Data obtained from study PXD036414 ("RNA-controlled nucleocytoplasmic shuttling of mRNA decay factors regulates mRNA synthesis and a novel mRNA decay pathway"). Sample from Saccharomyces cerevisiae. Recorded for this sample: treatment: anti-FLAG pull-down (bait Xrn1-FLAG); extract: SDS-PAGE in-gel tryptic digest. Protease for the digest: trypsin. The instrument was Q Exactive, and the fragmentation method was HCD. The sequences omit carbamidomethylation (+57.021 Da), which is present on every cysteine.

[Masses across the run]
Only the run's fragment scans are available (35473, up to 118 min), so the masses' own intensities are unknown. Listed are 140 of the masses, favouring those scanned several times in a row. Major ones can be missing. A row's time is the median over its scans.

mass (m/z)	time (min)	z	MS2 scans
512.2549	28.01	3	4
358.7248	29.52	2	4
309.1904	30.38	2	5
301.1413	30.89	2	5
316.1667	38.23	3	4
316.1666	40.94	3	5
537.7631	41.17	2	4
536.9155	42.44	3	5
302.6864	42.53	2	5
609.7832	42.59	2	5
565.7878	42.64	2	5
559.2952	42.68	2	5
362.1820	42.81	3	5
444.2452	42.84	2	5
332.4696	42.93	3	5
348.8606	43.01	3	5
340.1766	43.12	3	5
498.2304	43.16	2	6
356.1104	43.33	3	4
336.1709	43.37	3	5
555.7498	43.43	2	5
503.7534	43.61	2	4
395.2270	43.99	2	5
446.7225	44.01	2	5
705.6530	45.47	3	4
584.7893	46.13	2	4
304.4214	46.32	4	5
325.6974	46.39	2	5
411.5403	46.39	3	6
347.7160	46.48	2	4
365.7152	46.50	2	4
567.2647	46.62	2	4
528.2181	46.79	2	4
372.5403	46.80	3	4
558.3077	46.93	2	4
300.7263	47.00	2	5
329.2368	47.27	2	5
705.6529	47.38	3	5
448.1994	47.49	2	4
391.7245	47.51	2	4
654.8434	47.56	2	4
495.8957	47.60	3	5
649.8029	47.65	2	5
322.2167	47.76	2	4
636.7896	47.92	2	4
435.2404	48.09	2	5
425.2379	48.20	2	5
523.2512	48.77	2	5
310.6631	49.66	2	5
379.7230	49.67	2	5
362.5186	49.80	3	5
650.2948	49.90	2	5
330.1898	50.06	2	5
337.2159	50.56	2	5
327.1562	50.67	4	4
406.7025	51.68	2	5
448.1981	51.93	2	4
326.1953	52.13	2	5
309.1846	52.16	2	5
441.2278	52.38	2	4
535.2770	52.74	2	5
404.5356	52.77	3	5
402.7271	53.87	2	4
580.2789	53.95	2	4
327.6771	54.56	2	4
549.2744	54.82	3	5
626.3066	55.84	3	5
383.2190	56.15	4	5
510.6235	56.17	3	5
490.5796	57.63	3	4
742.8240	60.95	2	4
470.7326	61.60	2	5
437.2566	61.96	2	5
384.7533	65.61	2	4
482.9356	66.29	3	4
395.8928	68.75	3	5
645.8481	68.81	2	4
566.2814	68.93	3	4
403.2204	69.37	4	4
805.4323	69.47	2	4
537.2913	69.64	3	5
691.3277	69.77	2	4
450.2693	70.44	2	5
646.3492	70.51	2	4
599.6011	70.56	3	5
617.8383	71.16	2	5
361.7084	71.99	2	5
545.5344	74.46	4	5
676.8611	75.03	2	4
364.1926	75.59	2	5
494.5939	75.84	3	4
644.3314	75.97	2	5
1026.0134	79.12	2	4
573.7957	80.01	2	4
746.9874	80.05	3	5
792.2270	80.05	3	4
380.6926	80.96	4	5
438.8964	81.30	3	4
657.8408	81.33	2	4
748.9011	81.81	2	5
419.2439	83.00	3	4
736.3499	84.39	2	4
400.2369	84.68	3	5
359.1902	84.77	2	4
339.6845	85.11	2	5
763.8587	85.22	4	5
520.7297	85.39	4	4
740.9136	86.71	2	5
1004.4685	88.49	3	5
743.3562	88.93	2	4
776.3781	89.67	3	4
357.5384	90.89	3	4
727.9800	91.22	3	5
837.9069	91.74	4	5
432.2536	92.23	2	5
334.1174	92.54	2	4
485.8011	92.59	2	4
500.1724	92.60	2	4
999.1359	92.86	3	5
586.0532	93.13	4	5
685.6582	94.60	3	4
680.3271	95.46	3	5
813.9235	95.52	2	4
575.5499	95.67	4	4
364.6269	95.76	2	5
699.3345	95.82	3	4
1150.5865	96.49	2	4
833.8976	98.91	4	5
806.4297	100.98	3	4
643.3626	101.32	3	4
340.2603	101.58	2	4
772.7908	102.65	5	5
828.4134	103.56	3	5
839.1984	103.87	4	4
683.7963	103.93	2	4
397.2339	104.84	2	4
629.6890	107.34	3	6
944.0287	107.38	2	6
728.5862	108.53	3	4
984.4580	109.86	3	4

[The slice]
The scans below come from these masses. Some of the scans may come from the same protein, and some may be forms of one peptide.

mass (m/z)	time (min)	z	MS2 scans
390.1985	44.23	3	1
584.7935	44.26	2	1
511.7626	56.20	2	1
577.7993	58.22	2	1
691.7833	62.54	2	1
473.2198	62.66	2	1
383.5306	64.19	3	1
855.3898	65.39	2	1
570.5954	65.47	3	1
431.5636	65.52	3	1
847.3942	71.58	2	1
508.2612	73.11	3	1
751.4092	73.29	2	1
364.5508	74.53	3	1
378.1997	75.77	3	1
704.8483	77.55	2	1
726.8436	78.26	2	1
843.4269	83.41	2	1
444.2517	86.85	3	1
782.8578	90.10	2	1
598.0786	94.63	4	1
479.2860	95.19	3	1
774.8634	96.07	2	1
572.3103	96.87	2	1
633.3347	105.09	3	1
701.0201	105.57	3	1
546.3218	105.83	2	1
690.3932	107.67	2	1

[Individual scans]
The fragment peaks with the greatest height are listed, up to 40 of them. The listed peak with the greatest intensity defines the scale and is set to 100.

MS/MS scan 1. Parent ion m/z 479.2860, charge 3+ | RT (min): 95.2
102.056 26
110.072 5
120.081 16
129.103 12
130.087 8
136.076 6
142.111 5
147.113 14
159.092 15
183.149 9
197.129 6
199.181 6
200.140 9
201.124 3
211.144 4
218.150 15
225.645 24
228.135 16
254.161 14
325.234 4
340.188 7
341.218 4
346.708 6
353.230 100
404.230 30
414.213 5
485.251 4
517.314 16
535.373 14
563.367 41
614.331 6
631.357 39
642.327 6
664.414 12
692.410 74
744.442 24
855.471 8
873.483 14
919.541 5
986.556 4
Putative peptide: RPVPLEINIWAK - high, 99%
Source protein: Antiviral helicase SKI2 (SKI2, P35207)
Fragment ions: 147.113 = y(1), 218.150 = y(2), 404.230 = y(3), 517.314 = y(4), 631.357 = y(5), 744.442 = y(6), 873.483 = y(7), 254.161 = b(2), 353.230 = b(3), 225.645 = b(4)(2+), 563.367 = b(5), 692.410 = b(6), 346.708 = b(6)(2+), 919.541 = b(8), 129.103 = y(1)-18, 130.087 = y(1)-17, 200.140 = y(2)-18, 201.124 = y(2)-17, 614.331 = y(5)-17, 855.471 = y(7)-18, 325.234 = a(3), 535.373 = a(5), 664.414 = a(6), 183.149 = internal-PL-28, 197.129 = internal-PV, 211.144 = internal-PL, 228.135 = internal-IN, 340.188 = internal-PLE, 341.218 = internal-INI, 414.213 = internal-NIW, 485.251 = internal-NIWA, 102.056 = imm. E, 159.092 = imm. W

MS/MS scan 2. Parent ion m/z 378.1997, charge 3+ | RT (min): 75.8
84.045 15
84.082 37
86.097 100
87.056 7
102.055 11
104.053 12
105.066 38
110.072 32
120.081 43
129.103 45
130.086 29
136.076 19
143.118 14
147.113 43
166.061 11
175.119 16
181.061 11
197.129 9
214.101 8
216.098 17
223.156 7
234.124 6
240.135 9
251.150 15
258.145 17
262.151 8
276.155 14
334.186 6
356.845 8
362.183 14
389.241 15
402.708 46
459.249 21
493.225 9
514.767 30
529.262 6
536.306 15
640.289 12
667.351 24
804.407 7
Putative peptide: SQIHMFIEK - high, 99%
Source protein: Antiviral helicase SKI2 (SKI2, P35207)
Fragment ions: 147.113 = y(1), 276.155 = y(2), 389.241 = y(3), 536.306 = y(4), 667.351 = y(5), 804.407 = y(6), 402.708 = y(6)(2+), 459.249 = y(7)(2+), 216.098 = b(2), 129.103 = y(1)-18, 130.086 = y(1)-17, 258.145 = y(2)-18, 514.767 = y(8)-17(2+), 223.156 = internal-IH-28, 251.150 = internal-IH, 529.262 = internal-IHMF, 84.045 = imm. E-18, 84.082 = imm. K-17, 86.097 = imm. L/I, 102.055 = imm. E, 104.053 = imm. M, 110.072 = imm. H, 120.081 = imm. F

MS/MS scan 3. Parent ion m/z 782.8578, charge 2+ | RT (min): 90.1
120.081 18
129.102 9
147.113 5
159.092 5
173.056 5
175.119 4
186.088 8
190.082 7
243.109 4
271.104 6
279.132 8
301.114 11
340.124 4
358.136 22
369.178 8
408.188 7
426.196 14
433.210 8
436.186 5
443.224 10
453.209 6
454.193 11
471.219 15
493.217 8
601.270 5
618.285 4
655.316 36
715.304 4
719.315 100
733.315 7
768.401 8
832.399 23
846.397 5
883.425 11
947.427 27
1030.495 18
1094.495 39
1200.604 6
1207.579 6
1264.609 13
Putative peptide: DGQGLFDIPEGM(+15.99)NR - high, 99%
Source protein: Antiviral helicase SKI2 (SKI2, P35207)
Fragment ions: 175.119 = y(1), 493.217 = y(4), 719.315 = y(6), 832.399 = y(7), 947.427 = y(8), 1094.495 = y(9), 1207.579 = y(10), 1264.609 = y(11), 173.056 = b(2), 301.114 = b(3), 358.136 = b(4), 471.219 = b(5), 618.285 = b(6), 733.315 = b(7), 846.397 = b(8), 655.316 = y(6)-64, 768.401 = y(7)-64, 408.188 = y(7)-17(2+), 883.425 = y(8)-64, 1030.495 = y(9)-64, 1200.604 = y(11)-64, 340.124 = b(4)-18, 453.209 = b(5)-18, 454.193 = b(5)-17, 715.304 = b(7)-18, 443.224 = a(5), 186.088 = internal-GQ, 243.109 = internal-GQG, 433.210 = internal-GLFD, 120.081 = imm. F

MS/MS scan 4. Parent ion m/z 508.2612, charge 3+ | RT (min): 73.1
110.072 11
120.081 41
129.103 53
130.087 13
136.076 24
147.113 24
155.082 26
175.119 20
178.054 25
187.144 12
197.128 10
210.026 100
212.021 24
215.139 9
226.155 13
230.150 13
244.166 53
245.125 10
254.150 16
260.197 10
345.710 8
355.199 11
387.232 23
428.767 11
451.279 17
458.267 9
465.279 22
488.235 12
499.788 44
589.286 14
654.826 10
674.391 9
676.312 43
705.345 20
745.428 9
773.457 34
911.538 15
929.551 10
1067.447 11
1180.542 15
Putative peptide: ITKLDFESTDEPK - high, 99%
Source protein: Antiviral helicase SKI2 (SKI2, P35207)
Fragment ions: 147.113 = y(1), 244.166 = y(2), 488.235 = y(4), 589.286 = y(5), 676.312 = y(6), 1067.447 = y(9), 1180.542 = y(10), 654.826 = y(11)(2+), 705.345 = y(12)(2+), 215.139 = b(2), 129.103 = y(1)-18, 130.087 = y(1)-17, 226.155 = y(2)-18, 355.199 = y(3)-18, 197.128 = b(2)-18, 187.144 = a(2), 120.081 = imm. F

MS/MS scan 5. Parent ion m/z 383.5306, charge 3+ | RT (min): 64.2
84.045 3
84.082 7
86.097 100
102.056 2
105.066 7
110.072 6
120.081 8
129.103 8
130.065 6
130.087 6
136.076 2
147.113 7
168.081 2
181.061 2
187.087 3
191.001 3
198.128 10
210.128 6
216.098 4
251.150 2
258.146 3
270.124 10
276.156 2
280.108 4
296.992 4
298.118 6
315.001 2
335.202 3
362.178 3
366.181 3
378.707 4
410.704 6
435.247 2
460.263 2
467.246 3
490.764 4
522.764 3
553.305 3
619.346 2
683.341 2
Compared with scan 2, this peptide measures about 15.99 Da heavier. Shared peaks include that scan's b(2), y(1) and y(2). Moved by the same mass, divided by the ion's charge: that scan's y(5) to 683.341, y(6)(2+) to 410.704, y(7)(2+) to 467.246.
Putative peptide: SQIHM(+15.99)FIEK - high, 99%
Source protein: Antiviral helicase SKI2 (SKI2, P35207)
Fragment ions: 147.113 = y(1), 276.156 = y(2), 683.341 = y(5), 410.704 = y(6)(2+), 467.246 = y(7)(2+), 216.098 = b(2), 129.103 = y(1)-18, 130.087 = y(1)-17, 258.146 = y(2)-18, 619.346 = y(5)-64, 378.707 = y(6)-64(2+), 435.247 = y(7)-64(2+), 522.764 = y(8)-17(2+), 251.150 = internal-IH, 84.045 = imm. E-18, 84.082 = imm. K-17, 86.097 = imm. L/I, 102.056 = imm. E, 110.072 = imm. H, 120.081 = imm. F

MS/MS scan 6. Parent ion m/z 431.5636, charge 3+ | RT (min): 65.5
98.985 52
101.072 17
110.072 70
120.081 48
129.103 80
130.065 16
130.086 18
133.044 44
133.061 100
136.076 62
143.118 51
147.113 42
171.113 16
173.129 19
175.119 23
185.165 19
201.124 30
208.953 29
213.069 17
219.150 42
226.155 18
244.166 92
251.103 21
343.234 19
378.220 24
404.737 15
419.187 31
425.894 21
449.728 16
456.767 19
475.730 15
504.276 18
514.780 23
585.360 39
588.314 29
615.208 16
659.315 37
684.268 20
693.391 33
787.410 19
Putative peptide: CPNLSQHIVPK - high, 99%
Source protein: Antiviral helicase SKI2 (SKI2, P35207)
Fragment ions: 147.113 = y(1), 244.166 = y(2), 343.234 = y(3), 404.737 = y(7)(2+), 378.220 = y(10)(3+), 419.187 = b(7)(2+), 475.730 = b(8)(2+), 129.103 = y(1)-18, 130.086 = y(1)-17, 226.155 = y(2)-18, 133.044 = a(1), 101.072 = imm. Q, 110.072 = imm. H

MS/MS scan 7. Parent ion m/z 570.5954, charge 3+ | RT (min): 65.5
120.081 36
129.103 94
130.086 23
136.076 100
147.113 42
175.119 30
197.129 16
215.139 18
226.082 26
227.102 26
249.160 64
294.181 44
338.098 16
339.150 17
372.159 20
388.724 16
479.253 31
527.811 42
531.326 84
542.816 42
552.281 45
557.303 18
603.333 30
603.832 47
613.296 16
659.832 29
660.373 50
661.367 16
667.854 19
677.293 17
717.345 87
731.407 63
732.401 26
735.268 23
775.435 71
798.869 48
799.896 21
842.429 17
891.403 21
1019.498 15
Putative peptide: EIM(+15.99)EM(+15.99)SPEAEGTVVR - fairly high, 90%
Source protein: Antiviral helicase SKI2 (SKI2, P35207)
Fragment ions: 175.119 = y(1), 531.326 = y(5), 660.373 = y(6), 731.407 = y(7), 479.253 = y(9)(2+), 372.159 = b(3)-18, 735.268 = b(6)-18, 215.139 = a(2)

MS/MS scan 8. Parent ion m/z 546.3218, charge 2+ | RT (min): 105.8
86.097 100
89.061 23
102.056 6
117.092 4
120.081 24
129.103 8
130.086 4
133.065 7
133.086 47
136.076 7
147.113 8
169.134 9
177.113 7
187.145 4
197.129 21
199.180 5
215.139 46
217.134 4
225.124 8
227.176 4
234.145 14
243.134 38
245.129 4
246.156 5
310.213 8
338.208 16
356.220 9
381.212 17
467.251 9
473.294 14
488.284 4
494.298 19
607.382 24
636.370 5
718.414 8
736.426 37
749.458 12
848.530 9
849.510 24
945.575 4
Putative peptide: ELIEILFSK - high, 99%
Source protein: Antiviral helicase SKI2 (SKI2, P35207)
Fragment ions: 147.113 = y(1), 234.145 = y(2), 381.212 = y(3), 494.298 = y(4), 607.382 = y(5), 736.426 = y(6), 849.510 = y(7), 243.134 = b(2), 356.220 = b(3), 129.103 = y(1)-18, 130.086 = y(1)-17, 718.414 = y(6)-18, 945.575 = y(8)-17, 225.124 = b(2)-18, 338.208 = b(3)-18, 467.251 = b(4)-18, 102.056 = a(1), 215.139 = a(2), 199.180 = internal-LI-28, 227.176 = internal-LI, 86.097 = imm. L/I, 120.081 = imm. F

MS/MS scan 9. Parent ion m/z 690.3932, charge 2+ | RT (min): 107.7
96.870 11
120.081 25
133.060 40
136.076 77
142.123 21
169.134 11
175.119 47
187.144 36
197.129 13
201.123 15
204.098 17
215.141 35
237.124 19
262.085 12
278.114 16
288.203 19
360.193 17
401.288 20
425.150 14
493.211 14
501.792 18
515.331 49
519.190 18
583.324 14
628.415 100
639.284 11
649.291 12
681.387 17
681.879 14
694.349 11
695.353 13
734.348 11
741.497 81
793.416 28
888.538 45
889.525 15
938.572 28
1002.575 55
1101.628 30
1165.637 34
Putative peptide: LTYNM(+15.99)ILNLLR - high, 99%
Source protein: Antiviral helicase SKI2 (SKI2, P35207)
Fragment ions: 175.119 = y(1), 288.203 = y(2), 401.288 = y(3), 515.331 = y(4), 628.415 = y(5), 741.497 = y(6), 888.538 = y(7), 1002.575 = y(8), 501.792 = y(8)(2+), 1165.637 = y(9), 583.324 = y(9)(2+), 215.141 = b(2), 639.284 = b(5), 197.129 = b(2)-18, 360.193 = b(3)-18, 734.348 = b(6)-18, 187.144 = a(2), 681.387 = parent-18(2+), 681.879 = parent-17(2+), 262.085 = internal-NM(+15.99), 278.114 = internal-YN, 425.150 = internal-YNM(+15.99), 136.076 = imm. Y

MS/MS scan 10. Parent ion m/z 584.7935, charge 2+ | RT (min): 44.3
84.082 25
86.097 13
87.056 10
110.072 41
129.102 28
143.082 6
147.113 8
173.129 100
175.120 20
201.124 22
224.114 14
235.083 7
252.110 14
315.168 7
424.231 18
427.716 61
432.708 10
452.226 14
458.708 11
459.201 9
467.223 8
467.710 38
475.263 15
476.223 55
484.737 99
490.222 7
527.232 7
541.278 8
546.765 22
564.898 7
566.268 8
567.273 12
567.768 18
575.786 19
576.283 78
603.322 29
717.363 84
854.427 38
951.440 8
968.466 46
Putative peptide: SINHNQNSVR - high, 99%
Source protein: Antiviral helicase SKI2 (SKI2, P35207)
Fragment ions: 175.120 = y(1), 475.263 = y(4), 603.322 = y(5), 717.363 = y(6), 854.427 = y(7), 427.716 = y(7)(2+), 968.466 = y(8), 484.737 = y(8)(2+), 541.278 = y(9)(2+), 201.124 = b(2), 315.168 = b(3), 452.226 = b(4), 566.268 = b(5), 951.440 = y(8)-17, 476.223 = y(8)-17(2+), 173.129 = a(2), 424.231 = a(4), 575.786 = parent-18(2+), 576.283 = parent-17(2+), 224.114 = internal-NH-28, 252.110 = internal-NH, 86.097 = imm. L/I, 87.056 = imm. N, 110.072 = imm. H

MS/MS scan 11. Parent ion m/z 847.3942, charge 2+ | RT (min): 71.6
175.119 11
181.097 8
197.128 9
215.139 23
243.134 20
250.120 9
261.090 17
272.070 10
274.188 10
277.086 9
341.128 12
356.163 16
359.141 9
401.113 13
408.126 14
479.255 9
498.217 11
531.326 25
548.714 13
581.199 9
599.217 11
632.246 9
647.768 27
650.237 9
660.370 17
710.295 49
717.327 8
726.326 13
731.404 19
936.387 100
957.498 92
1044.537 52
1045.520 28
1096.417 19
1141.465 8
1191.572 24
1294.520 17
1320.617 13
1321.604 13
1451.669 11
Against scan 7, this peptide measures about 15.99 Da lighter. Shared peaks include scan 7's y(1), y(5), y(6), y(7) and y(9)(2+).
Putative peptide: EIMEM(+15.99)SPEAEGTVVR - high, 99%
Source protein: Antiviral helicase SKI2 (SKI2, P35207)
Fragment ions: 175.119 = y(1), 274.188 = y(2), 531.326 = y(5), 660.370 = y(6), 731.404 = y(7), 957.498 = y(9), 479.255 = y(9)(2+), 1044.537 = y(10), 1191.572 = y(11), 1320.617 = y(12), 1451.669 = y(13), 726.326 = y(13)(2+), 243.134 = b(2), 717.327 = y(13)-18(2+), 356.163 = b(3)-18, 632.246 = b(5)-18, 215.139 = a(2), 261.090 = internal-ME, 277.086 = internal-EM(+15.99), 408.126 = internal-MEM(+15.99)

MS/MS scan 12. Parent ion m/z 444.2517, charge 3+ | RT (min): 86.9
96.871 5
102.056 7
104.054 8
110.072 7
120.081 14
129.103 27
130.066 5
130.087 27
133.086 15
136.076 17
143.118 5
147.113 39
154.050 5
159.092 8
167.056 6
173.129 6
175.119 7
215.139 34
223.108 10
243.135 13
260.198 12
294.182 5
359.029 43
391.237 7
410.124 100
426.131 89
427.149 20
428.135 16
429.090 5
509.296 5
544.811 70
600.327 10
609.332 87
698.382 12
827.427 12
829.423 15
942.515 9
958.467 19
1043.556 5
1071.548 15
Putative peptide: IEALRVEEMIK - high, 99%
Source protein: Antiviral helicase SKI2 (SKI2, P35207)
Fragment ions: 147.113 = y(1), 260.198 = y(2), 391.237 = y(3), 509.296 = y(8)(2+), 544.811 = y(9)(2+), 609.332 = y(10)(2+), 243.135 = b(2), 1071.548 = b(9), 129.103 = y(1)-18, 130.087 = y(1)-17, 600.327 = y(10)-18(2+), 215.139 = a(2), 1043.556 = a(9), 102.056 = imm. E, 104.054 = imm. M

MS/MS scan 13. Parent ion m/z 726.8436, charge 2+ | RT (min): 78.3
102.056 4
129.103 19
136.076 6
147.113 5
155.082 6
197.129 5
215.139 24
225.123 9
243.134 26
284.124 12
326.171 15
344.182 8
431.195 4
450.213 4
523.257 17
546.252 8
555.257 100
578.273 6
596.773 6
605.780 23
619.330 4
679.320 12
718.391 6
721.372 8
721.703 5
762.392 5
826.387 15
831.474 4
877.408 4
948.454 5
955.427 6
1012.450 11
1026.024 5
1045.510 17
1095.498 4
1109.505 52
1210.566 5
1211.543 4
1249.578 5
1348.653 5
Putative peptide: ELTPGEFTQM(+15.99)AGR - high, 99%
Source protein: Antiviral helicase SKI2 (SKI2, P35207)
Fragment ions: 450.213 = y(4), 578.273 = y(5), 679.320 = y(6), 826.387 = y(7), 955.427 = y(8), 1012.450 = y(9), 1109.505 = y(10), 555.257 = y(10)(2+), 605.780 = y(11)(2+), 243.134 = b(2), 344.182 = b(3), 762.392 = y(7)-64, 948.454 = y(9)-64, 1045.510 = y(10)-64, 523.257 = y(10)-64(2+), 546.252 = y(10)-18(2+), 596.773 = y(11)-18(2+), 225.123 = b(2)-18, 326.171 = b(3)-18, 102.056 = a(1), 215.139 = a(2), 155.082 = internal-PG, 284.124 = internal-PGE, 431.195 = internal-PGEF
Apparently also in the isolation window: KYQNAIIVEDKEELETEK (3+), giving 147.113 = y(1), 619.330 = y(5), 718.391 = b(6), 831.474 = b(7), 1249.578 = y(10), 1348.653 = y(11)

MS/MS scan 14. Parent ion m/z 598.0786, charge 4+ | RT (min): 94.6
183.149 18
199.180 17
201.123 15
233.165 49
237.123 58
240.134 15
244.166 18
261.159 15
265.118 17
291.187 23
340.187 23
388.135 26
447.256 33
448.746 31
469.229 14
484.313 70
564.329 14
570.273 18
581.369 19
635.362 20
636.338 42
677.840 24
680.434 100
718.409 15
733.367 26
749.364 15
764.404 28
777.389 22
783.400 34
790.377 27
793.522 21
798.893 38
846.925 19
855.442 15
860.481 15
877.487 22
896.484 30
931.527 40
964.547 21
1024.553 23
Putative peptide: KELIPVINQNSEFLEANFRK - high, 99%
Source protein: Antiviral helicase SKI2 (SKI2, P35207)
Fragment ions: 564.329 = y(4), 635.362 = y(5), 764.404 = y(6), 877.487 = y(7), 1024.553 = y(8), 677.840 = y(11)(2+), 798.893 = y(13)(2+), 855.442 = y(14)(2+), 484.313 = b(4), 581.369 = b(5), 291.187 = b(5)(2+), 680.434 = b(6), 793.522 = b(7), 733.367 = y(12)-17(2+), 790.377 = y(13)-17(2+), 846.925 = y(14)-17(2+), 240.134 = b(2)-18, 233.165 = internal-FL-28, 261.159 = internal-FL

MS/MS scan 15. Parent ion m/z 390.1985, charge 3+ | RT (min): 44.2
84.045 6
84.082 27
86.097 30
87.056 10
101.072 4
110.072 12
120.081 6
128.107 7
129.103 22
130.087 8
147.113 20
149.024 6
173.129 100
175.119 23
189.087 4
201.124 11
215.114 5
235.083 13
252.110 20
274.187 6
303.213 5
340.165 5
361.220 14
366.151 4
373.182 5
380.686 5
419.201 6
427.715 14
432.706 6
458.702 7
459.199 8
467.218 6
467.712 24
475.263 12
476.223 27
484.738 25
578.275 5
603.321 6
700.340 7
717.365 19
The same neutral mass as scan 10, at another charge and at about the same time. Shared peaks include scan 10's b(2), y(1), y(4), y(5), y(6), y(7)(2+) and y(8)(2+).
Putative peptide: SINHNQNSVR - high, 99%
Source protein: Antiviral helicase SKI2 (SKI2, P35207)
Fragment ions: 175.119 = y(1), 274.187 = y(2), 361.220 = y(3), 475.263 = y(4), 603.321 = y(5), 717.365 = y(6), 427.715 = y(7)(2+), 484.738 = y(8)(2+), 201.124 = b(2), 700.340 = y(6)-17, 419.201 = y(7)-17(2+), 476.223 = y(8)-17(2+), 173.129 = a(2), 252.110 = internal-NH, 366.151 = internal-NHN, 84.045 = imm. Q-17, 86.097 = imm. L/I, 87.056 = imm. N, 101.072 = imm. Q, 110.072 = imm. H

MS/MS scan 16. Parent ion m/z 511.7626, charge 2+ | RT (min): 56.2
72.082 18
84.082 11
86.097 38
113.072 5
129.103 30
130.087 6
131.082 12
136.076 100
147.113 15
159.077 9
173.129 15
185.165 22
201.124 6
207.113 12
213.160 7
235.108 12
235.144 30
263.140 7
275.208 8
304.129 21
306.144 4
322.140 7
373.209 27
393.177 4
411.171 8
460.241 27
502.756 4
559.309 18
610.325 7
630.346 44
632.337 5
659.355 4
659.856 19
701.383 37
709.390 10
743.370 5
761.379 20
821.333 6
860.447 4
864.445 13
Putative peptide: GTYAAVSPEK - high, 99%
Source protein: Aromatic/aminoadipate aminotransferase 1 (ARO8, P53090)
Fragment ions: 147.113 = y(1), 373.209 = y(3), 460.241 = y(4), 559.309 = y(5), 630.346 = y(6), 701.383 = y(7), 864.445 = y(8), 159.077 = b(2), 322.140 = b(3), 393.177 = b(4), 129.103 = y(1)-18, 130.087 = y(1)-17, 304.129 = b(3)-18, 131.082 = a(2), 502.756 = parent-18(2+), 207.113 = internal-YA-28, 235.108 = internal-YA, 306.144 = internal-YAA, 72.082 = imm. V, 84.082 = imm. K-17, 136.076 = imm. Y

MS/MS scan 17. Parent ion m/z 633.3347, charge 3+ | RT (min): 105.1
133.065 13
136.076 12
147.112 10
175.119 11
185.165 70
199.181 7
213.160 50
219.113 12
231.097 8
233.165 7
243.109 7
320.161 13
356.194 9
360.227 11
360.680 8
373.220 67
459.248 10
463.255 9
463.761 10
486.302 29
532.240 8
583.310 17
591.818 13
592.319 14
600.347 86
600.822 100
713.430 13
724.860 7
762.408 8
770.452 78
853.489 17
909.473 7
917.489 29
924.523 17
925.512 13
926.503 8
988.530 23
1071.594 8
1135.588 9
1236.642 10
Putative peptide: VLFATETFAM(+15.99)GLNLPTR at M+1 - high, 99%
Source protein: Antiviral helicase SKI2 (SKI2, P35207)
Fragment ions: 175.119 = y(1), 373.220 = y(3), 486.302 = y(4), 600.347 = y(5), 713.430 = y(6), 770.452 = y(7), 917.489 = y(8), 459.248 = y(8)(2+), 988.530 = y(9), 1135.588 = y(10), 1236.642 = y(11), 213.160 = b(2), 360.227 = b(3), 762.408 = b(7), 909.473 = b(8), 356.194 = y(3)-17, 853.489 = y(8)-64, 924.523 = y(9)-64, 1071.594 = y(10)-64, 724.860 = y(13)-18(2+), 185.165 = a(2), 219.113 = internal-FA, 231.097 = internal-TE, 320.161 = internal-FAT

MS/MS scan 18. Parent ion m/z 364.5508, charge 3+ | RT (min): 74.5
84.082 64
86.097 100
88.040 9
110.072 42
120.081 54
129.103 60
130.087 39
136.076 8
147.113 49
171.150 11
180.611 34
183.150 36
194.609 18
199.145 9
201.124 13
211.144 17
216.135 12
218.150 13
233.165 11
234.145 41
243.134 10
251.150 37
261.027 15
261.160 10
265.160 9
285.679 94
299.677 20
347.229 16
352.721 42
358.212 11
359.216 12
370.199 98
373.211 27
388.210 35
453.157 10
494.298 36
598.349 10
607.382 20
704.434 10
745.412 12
The same neutral mass as scan 8, at another charge, but 31 min earlier. Recurring here: that scan's b(2), y(1), y(2), y(4) and y(5).
Putative peptide: ELIEILFSK - fairly high, 95%
Source protein: Antiviral helicase SKI2 (SKI2, P35207)
Fragment ions: 147.113 = y(1), 234.145 = y(2), 494.298 = y(4), 607.382 = y(5), 243.134 = b(2), 598.349 = b(5), 129.103 = y(1)-18, 130.087 = y(1)-17, 216.135 = y(2)-18, 84.082 = imm. K-17, 86.097 = imm. L/I, 120.081 = imm. F

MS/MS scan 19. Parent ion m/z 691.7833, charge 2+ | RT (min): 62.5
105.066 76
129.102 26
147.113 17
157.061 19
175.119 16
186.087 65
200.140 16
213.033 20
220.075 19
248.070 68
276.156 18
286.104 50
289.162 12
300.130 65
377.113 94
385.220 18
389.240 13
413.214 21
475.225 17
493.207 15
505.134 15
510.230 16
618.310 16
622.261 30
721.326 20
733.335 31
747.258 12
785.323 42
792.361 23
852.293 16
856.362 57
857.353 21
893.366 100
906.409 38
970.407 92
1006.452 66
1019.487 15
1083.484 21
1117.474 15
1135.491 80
Putative peptide: SCEICDNDIEK - high, 99%
Source protein: Antiviral helicase SKI2 (SKI2, P35207)
Fragment ions: 147.113 = y(1), 276.156 = y(2), 389.240 = y(3), 618.310 = y(5), 733.335 = y(6), 893.366 = y(7), 1006.452 = y(8), 1135.491 = y(9), 248.070 = b(2), 377.113 = b(3), 129.102 = y(1)-18, 1117.474 = y(9)-18, 220.075 = a(2), 505.134 = internal-CDND

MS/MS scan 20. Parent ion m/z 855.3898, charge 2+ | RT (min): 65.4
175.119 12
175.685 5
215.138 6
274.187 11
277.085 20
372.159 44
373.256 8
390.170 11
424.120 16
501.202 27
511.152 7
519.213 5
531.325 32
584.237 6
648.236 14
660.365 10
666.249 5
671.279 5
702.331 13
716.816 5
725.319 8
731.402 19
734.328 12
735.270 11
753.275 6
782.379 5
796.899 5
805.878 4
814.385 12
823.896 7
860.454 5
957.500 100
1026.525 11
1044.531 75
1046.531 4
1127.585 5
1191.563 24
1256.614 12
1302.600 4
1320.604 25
Same neutral mass as scan 7, in a different charge state and at about the same time. Shared peaks include that scan's y(1), y(5), y(6) and y(7).
Putative peptide: EIM(+15.99)EM(+15.99)SPEAEGTVVR - high, 99%
Source protein: Antiviral helicase SKI2 (SKI2, P35207)
Fragment ions: 175.119 = y(1), 274.187 = y(2), 373.256 = y(3), 531.325 = y(5), 660.365 = y(6), 731.402 = y(7), 860.454 = y(8), 957.500 = y(9), 1044.531 = y(10), 1191.563 = y(11), 1320.604 = y(12), 734.328 = y(13)(2+), 390.170 = b(3), 519.213 = b(4), 666.249 = b(5), 753.275 = b(6), 1026.525 = y(10)-18, 1256.614 = y(12)-64, 1302.600 = y(12)-18, 702.331 = y(13)-64(2+), 725.319 = y(13)-18(2+), 372.159 = b(3)-18, 501.202 = b(4)-18, 648.236 = b(5)-18, 735.270 = b(6)-18, 215.138 = a(2), 277.085 = internal-M(+15.99)E, 424.120 = internal-M(+15.99)EM(+15.99), 511.152 = internal-M(+15.99)EM(+15.99)S

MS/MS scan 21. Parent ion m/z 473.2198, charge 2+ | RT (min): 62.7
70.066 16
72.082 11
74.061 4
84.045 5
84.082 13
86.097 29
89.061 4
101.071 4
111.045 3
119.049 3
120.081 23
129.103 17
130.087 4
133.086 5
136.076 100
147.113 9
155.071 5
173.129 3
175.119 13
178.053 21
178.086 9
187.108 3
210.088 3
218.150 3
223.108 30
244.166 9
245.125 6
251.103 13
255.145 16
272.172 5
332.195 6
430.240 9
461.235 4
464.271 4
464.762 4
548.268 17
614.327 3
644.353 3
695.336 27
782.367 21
Putative peptide: YSFSENAK - high, 99%
Source protein: Antiviral helicase SKI2 (SKI2, P35207)
Fragment ions: 147.113 = y(1), 218.150 = y(2), 332.195 = y(3), 461.235 = y(4), 548.268 = y(5), 695.336 = y(6), 782.367 = y(7), 251.103 = b(2), 129.103 = y(1)-18, 130.087 = y(1)-17, 223.108 = a(2), 84.045 = imm. E-18, 84.082 = imm. K-17, 120.081 = imm. F, 136.076 = imm. Y

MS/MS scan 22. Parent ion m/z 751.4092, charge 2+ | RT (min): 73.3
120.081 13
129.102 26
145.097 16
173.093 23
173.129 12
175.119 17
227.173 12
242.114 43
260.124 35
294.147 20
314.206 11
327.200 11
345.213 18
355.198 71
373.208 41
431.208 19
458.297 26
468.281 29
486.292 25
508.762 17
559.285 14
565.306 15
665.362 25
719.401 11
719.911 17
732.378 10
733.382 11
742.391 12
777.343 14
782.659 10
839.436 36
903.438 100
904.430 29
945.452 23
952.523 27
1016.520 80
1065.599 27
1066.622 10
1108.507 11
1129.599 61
Putative peptide: TASIIIGNSTLHM(+15.99)K - high, 99%
Source protein: Antiviral helicase SKI2 (SKI2, P35207)
Fragment ions: 294.147 = y(2), 431.208 = y(3), 732.378 = y(6), 903.438 = y(8), 1016.520 = y(9), 508.762 = y(9)(2+), 1129.599 = y(10), 565.306 = y(10)(2+), 665.362 = y(12)(2+), 173.093 = b(2), 260.124 = b(3), 373.208 = b(4), 486.292 = b(5), 129.102 = y(1)-18, 839.436 = y(8)-64, 952.523 = y(9)-64, 1065.599 = y(10)-64, 242.114 = b(3)-18, 355.198 = b(4)-18, 468.281 = b(5)-18, 145.097 = a(2), 345.213 = a(4), 458.297 = a(5), 742.391 = parent-18(2+), 227.173 = internal-II, 314.206 = internal-SII

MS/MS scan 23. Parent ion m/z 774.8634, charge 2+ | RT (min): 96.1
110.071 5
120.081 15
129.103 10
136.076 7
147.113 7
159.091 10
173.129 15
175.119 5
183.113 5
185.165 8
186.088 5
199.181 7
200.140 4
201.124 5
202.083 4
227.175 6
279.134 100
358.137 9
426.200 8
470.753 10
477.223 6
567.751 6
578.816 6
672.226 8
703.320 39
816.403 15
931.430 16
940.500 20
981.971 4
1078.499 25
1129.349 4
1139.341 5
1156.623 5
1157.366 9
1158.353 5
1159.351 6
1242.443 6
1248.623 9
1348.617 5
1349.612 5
Against scan 3, the neutral mass is about 15.99 Da lighter. Recurring here: that scan's b(4) and y(1). Shifted by that mass: that scan's y(4) to 477.223, y(6) to 703.320, y(7) to 816.403, y(8) to 931.430, y(9) to 1078.499.
Putative peptide: DGQGLFDIPEGMNR - high, 99%
Source protein: Antiviral helicase SKI2 (SKI2, P35207)
Fragment ions: 175.119 = y(1), 477.223 = y(4), 703.320 = y(6), 816.403 = y(7), 931.430 = y(8), 1078.499 = y(9), 358.137 = b(4), 120.081 = imm. F

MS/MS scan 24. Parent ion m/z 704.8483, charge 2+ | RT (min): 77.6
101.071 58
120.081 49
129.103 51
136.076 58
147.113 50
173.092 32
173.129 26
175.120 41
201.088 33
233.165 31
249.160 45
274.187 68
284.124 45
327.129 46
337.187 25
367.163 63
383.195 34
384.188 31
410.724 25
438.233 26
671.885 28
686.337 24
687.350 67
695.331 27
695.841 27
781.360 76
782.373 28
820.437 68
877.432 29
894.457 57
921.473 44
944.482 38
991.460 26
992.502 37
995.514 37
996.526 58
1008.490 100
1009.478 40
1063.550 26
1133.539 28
Putative peptide: EATVNLMQEM(+15.99)VK - low, 50%; alternatively EATVNLM(+15.99)QEMVK - low, 40%
Same sequence; the site is what is uncertain.
Source protein: Antiviral helicase SKI2 (SKI2, P35207)
Fragment ions (first sequence): 147.113 = y(1), 781.360 = y(6), 1008.490 = y(8), 201.088 = b(2), 129.103 = y(1)-18, 991.460 = y(8)-17, 284.124 = b(3)-18, 383.195 = b(4)-18, 173.092 = a(2), 695.841 = parent-18(2+), 101.071 = imm. Q

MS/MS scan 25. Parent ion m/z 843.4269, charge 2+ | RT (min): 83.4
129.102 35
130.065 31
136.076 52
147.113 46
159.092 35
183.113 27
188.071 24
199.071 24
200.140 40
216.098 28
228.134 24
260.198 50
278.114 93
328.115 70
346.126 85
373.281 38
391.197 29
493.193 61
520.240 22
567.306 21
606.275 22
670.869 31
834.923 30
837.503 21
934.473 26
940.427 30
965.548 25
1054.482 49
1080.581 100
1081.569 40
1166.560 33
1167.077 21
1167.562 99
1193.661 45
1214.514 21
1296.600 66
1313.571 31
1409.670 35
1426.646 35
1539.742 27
Putative peptide: DTEFIDQNHNVLLK - high, 99%
Source protein: Antiviral helicase SKI2 (SKI2, P35207)
Fragment ions: 147.113 = y(1), 260.198 = y(2), 373.281 = y(3), 837.503 = y(7), 965.548 = y(8), 1080.581 = y(9), 1193.661 = y(10), 670.869 = y(11)(2+), 346.126 = b(3), 493.193 = b(4), 606.275 = b(5), 1214.514 = b(10), 1313.571 = b(11), 1426.646 = b(12), 1539.742 = b(13), 129.102 = y(1)-18, 199.071 = b(2)-18, 328.115 = b(3)-18, 834.923 = parent-17(2+)

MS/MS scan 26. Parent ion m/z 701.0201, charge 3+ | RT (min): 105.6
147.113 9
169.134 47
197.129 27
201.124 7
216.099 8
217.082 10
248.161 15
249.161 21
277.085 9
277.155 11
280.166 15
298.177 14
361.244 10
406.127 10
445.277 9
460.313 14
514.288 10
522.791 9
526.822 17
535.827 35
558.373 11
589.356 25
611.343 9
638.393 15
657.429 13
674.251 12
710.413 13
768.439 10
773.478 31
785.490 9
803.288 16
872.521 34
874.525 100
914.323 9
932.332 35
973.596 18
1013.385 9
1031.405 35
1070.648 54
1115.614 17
Putative peptide: TDFYM(+15.99)EEVPVTAIEVITK - high, 99%
Source protein: Antiviral helicase SKI2 (SKI2, P35207)
Fragment ions: 147.113 = y(1), 248.161 = y(2), 361.244 = y(3), 460.313 = y(4), 589.356 = y(5), 773.478 = y(7), 874.525 = y(8), 973.596 = y(9), 1070.648 = y(10), 535.827 = y(10)(2+), 217.082 = b(2), 674.251 = b(5), 803.288 = b(6), 932.332 = b(7), 1031.405 = b(8), 526.822 = y(10)-18(2+), 914.323 = b(7)-18, 1013.385 = b(8)-18, 169.134 = internal-VP-28, 197.129 = internal-VP, 201.124 = internal-VT, 277.085 = internal-M(+15.99)E, 280.166 = internal-PVT-18, 298.177 = internal-PVT, 406.127 = internal-M(+15.99)EE, 611.343 = internal-PVTAIE

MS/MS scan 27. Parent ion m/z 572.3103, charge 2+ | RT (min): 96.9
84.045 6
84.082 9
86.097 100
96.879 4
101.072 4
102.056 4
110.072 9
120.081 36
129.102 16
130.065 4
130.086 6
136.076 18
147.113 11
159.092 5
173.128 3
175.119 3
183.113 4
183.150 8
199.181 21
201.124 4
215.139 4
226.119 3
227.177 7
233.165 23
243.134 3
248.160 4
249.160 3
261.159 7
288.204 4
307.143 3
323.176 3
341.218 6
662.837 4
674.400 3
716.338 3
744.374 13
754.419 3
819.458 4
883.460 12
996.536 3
Putative peptide: FLELM(+15.99)LAYK - high, 99%
Source protein: Antiviral helicase SKI2 (SKI2, P35207)
Fragment ions: 147.113 = y(1), 754.419 = y(6), 883.460 = y(7), 996.536 = y(8), 261.159 = b(2), 129.102 = y(1)-18, 130.086 = y(1)-17, 819.458 = y(7)-64, 233.165 = a(2), 215.139 = internal-LE-28, 243.134 = internal-LE, 84.045 = imm. E-18, 84.082 = imm. K-17, 86.097 = imm. L/I, 102.056 = imm. E, 120.081 = imm. F, 136.076 = imm. Y

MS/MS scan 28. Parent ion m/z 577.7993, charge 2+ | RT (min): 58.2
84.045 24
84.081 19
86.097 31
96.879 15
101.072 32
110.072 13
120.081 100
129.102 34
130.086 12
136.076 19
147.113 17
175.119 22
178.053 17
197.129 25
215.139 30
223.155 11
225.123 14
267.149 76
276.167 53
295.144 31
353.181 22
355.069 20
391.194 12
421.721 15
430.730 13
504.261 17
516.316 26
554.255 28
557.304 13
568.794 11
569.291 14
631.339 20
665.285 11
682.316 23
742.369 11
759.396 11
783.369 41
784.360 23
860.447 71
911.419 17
Putative peptide: FFTQDGPSKK - high, 99%
Source protein: Antiviral helicase SKI2 (SKI2, P35207)
Fragment ions: 147.113 = y(1), 516.316 = y(5), 631.339 = y(6), 759.396 = y(7), 860.447 = y(8), 430.730 = y(8)(2+), 504.261 = y(9)(2+), 295.144 = b(2), 129.102 = y(1)-18, 130.086 = y(1)-17, 742.369 = y(7)-17, 421.721 = y(8)-18(2+), 267.149 = a(2), 568.794 = parent-18(2+), 569.291 = parent-17(2+), 84.045 = imm. Q-17, 84.081 = imm. K-17, 101.072 = imm. Q, 120.081 = imm. F
Apparently also in the isolation window: ELQTQYDTR (2+), giving 175.119 = y(1), 276.167 = y(2), 391.194 = y(3), 554.255 = y(4), 682.316 = y(5), 911.419 = y(7)

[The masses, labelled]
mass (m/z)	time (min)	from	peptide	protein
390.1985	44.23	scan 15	SINHNQNSVR	SKI2
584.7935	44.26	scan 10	SINHNQNSVR	SKI2
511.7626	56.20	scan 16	GTYAAVSPEK	ARO8
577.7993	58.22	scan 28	FFTQDGPSKK	SKI2
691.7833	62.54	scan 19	SCEICDNDIEK	SKI2
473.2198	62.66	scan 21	YSFSENAK	SKI2
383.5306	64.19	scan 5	SQIHM(+15.99)FIEK	SKI2
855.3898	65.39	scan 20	EIM(+15.99)EM(+15.99)SPEAEGTVVR	SKI2
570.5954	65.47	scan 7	EIM(+15.99)EM(+15.99)SPEAEGTVVR	SKI2
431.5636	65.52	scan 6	CPNLSQHIVPK	SKI2
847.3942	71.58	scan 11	EIMEM(+15.99)SPEAEGTVVR	SKI2
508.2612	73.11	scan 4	ITKLDFESTDEPK	SKI2
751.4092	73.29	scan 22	TASIIIGNSTLHM(+15.99)K	SKI2
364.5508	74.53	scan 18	ELIEILFSK	SKI2
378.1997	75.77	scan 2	SQIHMFIEK	SKI2
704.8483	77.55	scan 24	EATVNLMQEM(+15.99)VK (site uncertain)	SKI2
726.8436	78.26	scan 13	ELTPGEFTQM(+15.99)AGR	SKI2
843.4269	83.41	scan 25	DTEFIDQNHNVLLK	SKI2
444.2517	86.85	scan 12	IEALRVEEMIK	SKI2
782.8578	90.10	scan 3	DGQGLFDIPEGM(+15.99)NR	SKI2
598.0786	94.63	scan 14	KELIPVINQNSEFLEANFRK	SKI2
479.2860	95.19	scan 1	RPVPLEINIWAK	SKI2
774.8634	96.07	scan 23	DGQGLFDIPEGMNR	SKI2
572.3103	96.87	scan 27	FLELM(+15.99)LAYK	SKI2
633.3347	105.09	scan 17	VLFATETFAM(+15.99)GLNLPTR at M+1	SKI2
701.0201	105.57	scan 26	TDFYM(+15.99)EEVPVTAIEVITK	SKI2
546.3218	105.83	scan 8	ELIEILFSK	SKI2
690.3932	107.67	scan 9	LTYNM(+15.99)ILNLLR	SKI2

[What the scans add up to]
- Scans 1, 2, 3, 4, 5, 6, 7, 8, 9, 10, 11, 12, 13, 14, 15, 17, 18, 19, 20, 21, 22, 23, 24, 25, 26, 27 and 28: 21 peptides of Antiviral helicase SKI2 (SKI2, P35207). These scans cover residues 33-45, 140-149, 189-202, 504-535, 603-612, 658-666, 705-713, 718-734, 751-763, 806-835, 860-891, 968-985, 1054-1064, 1101-1114, 1226-1240 and 1254-1267 of its 1287 residues.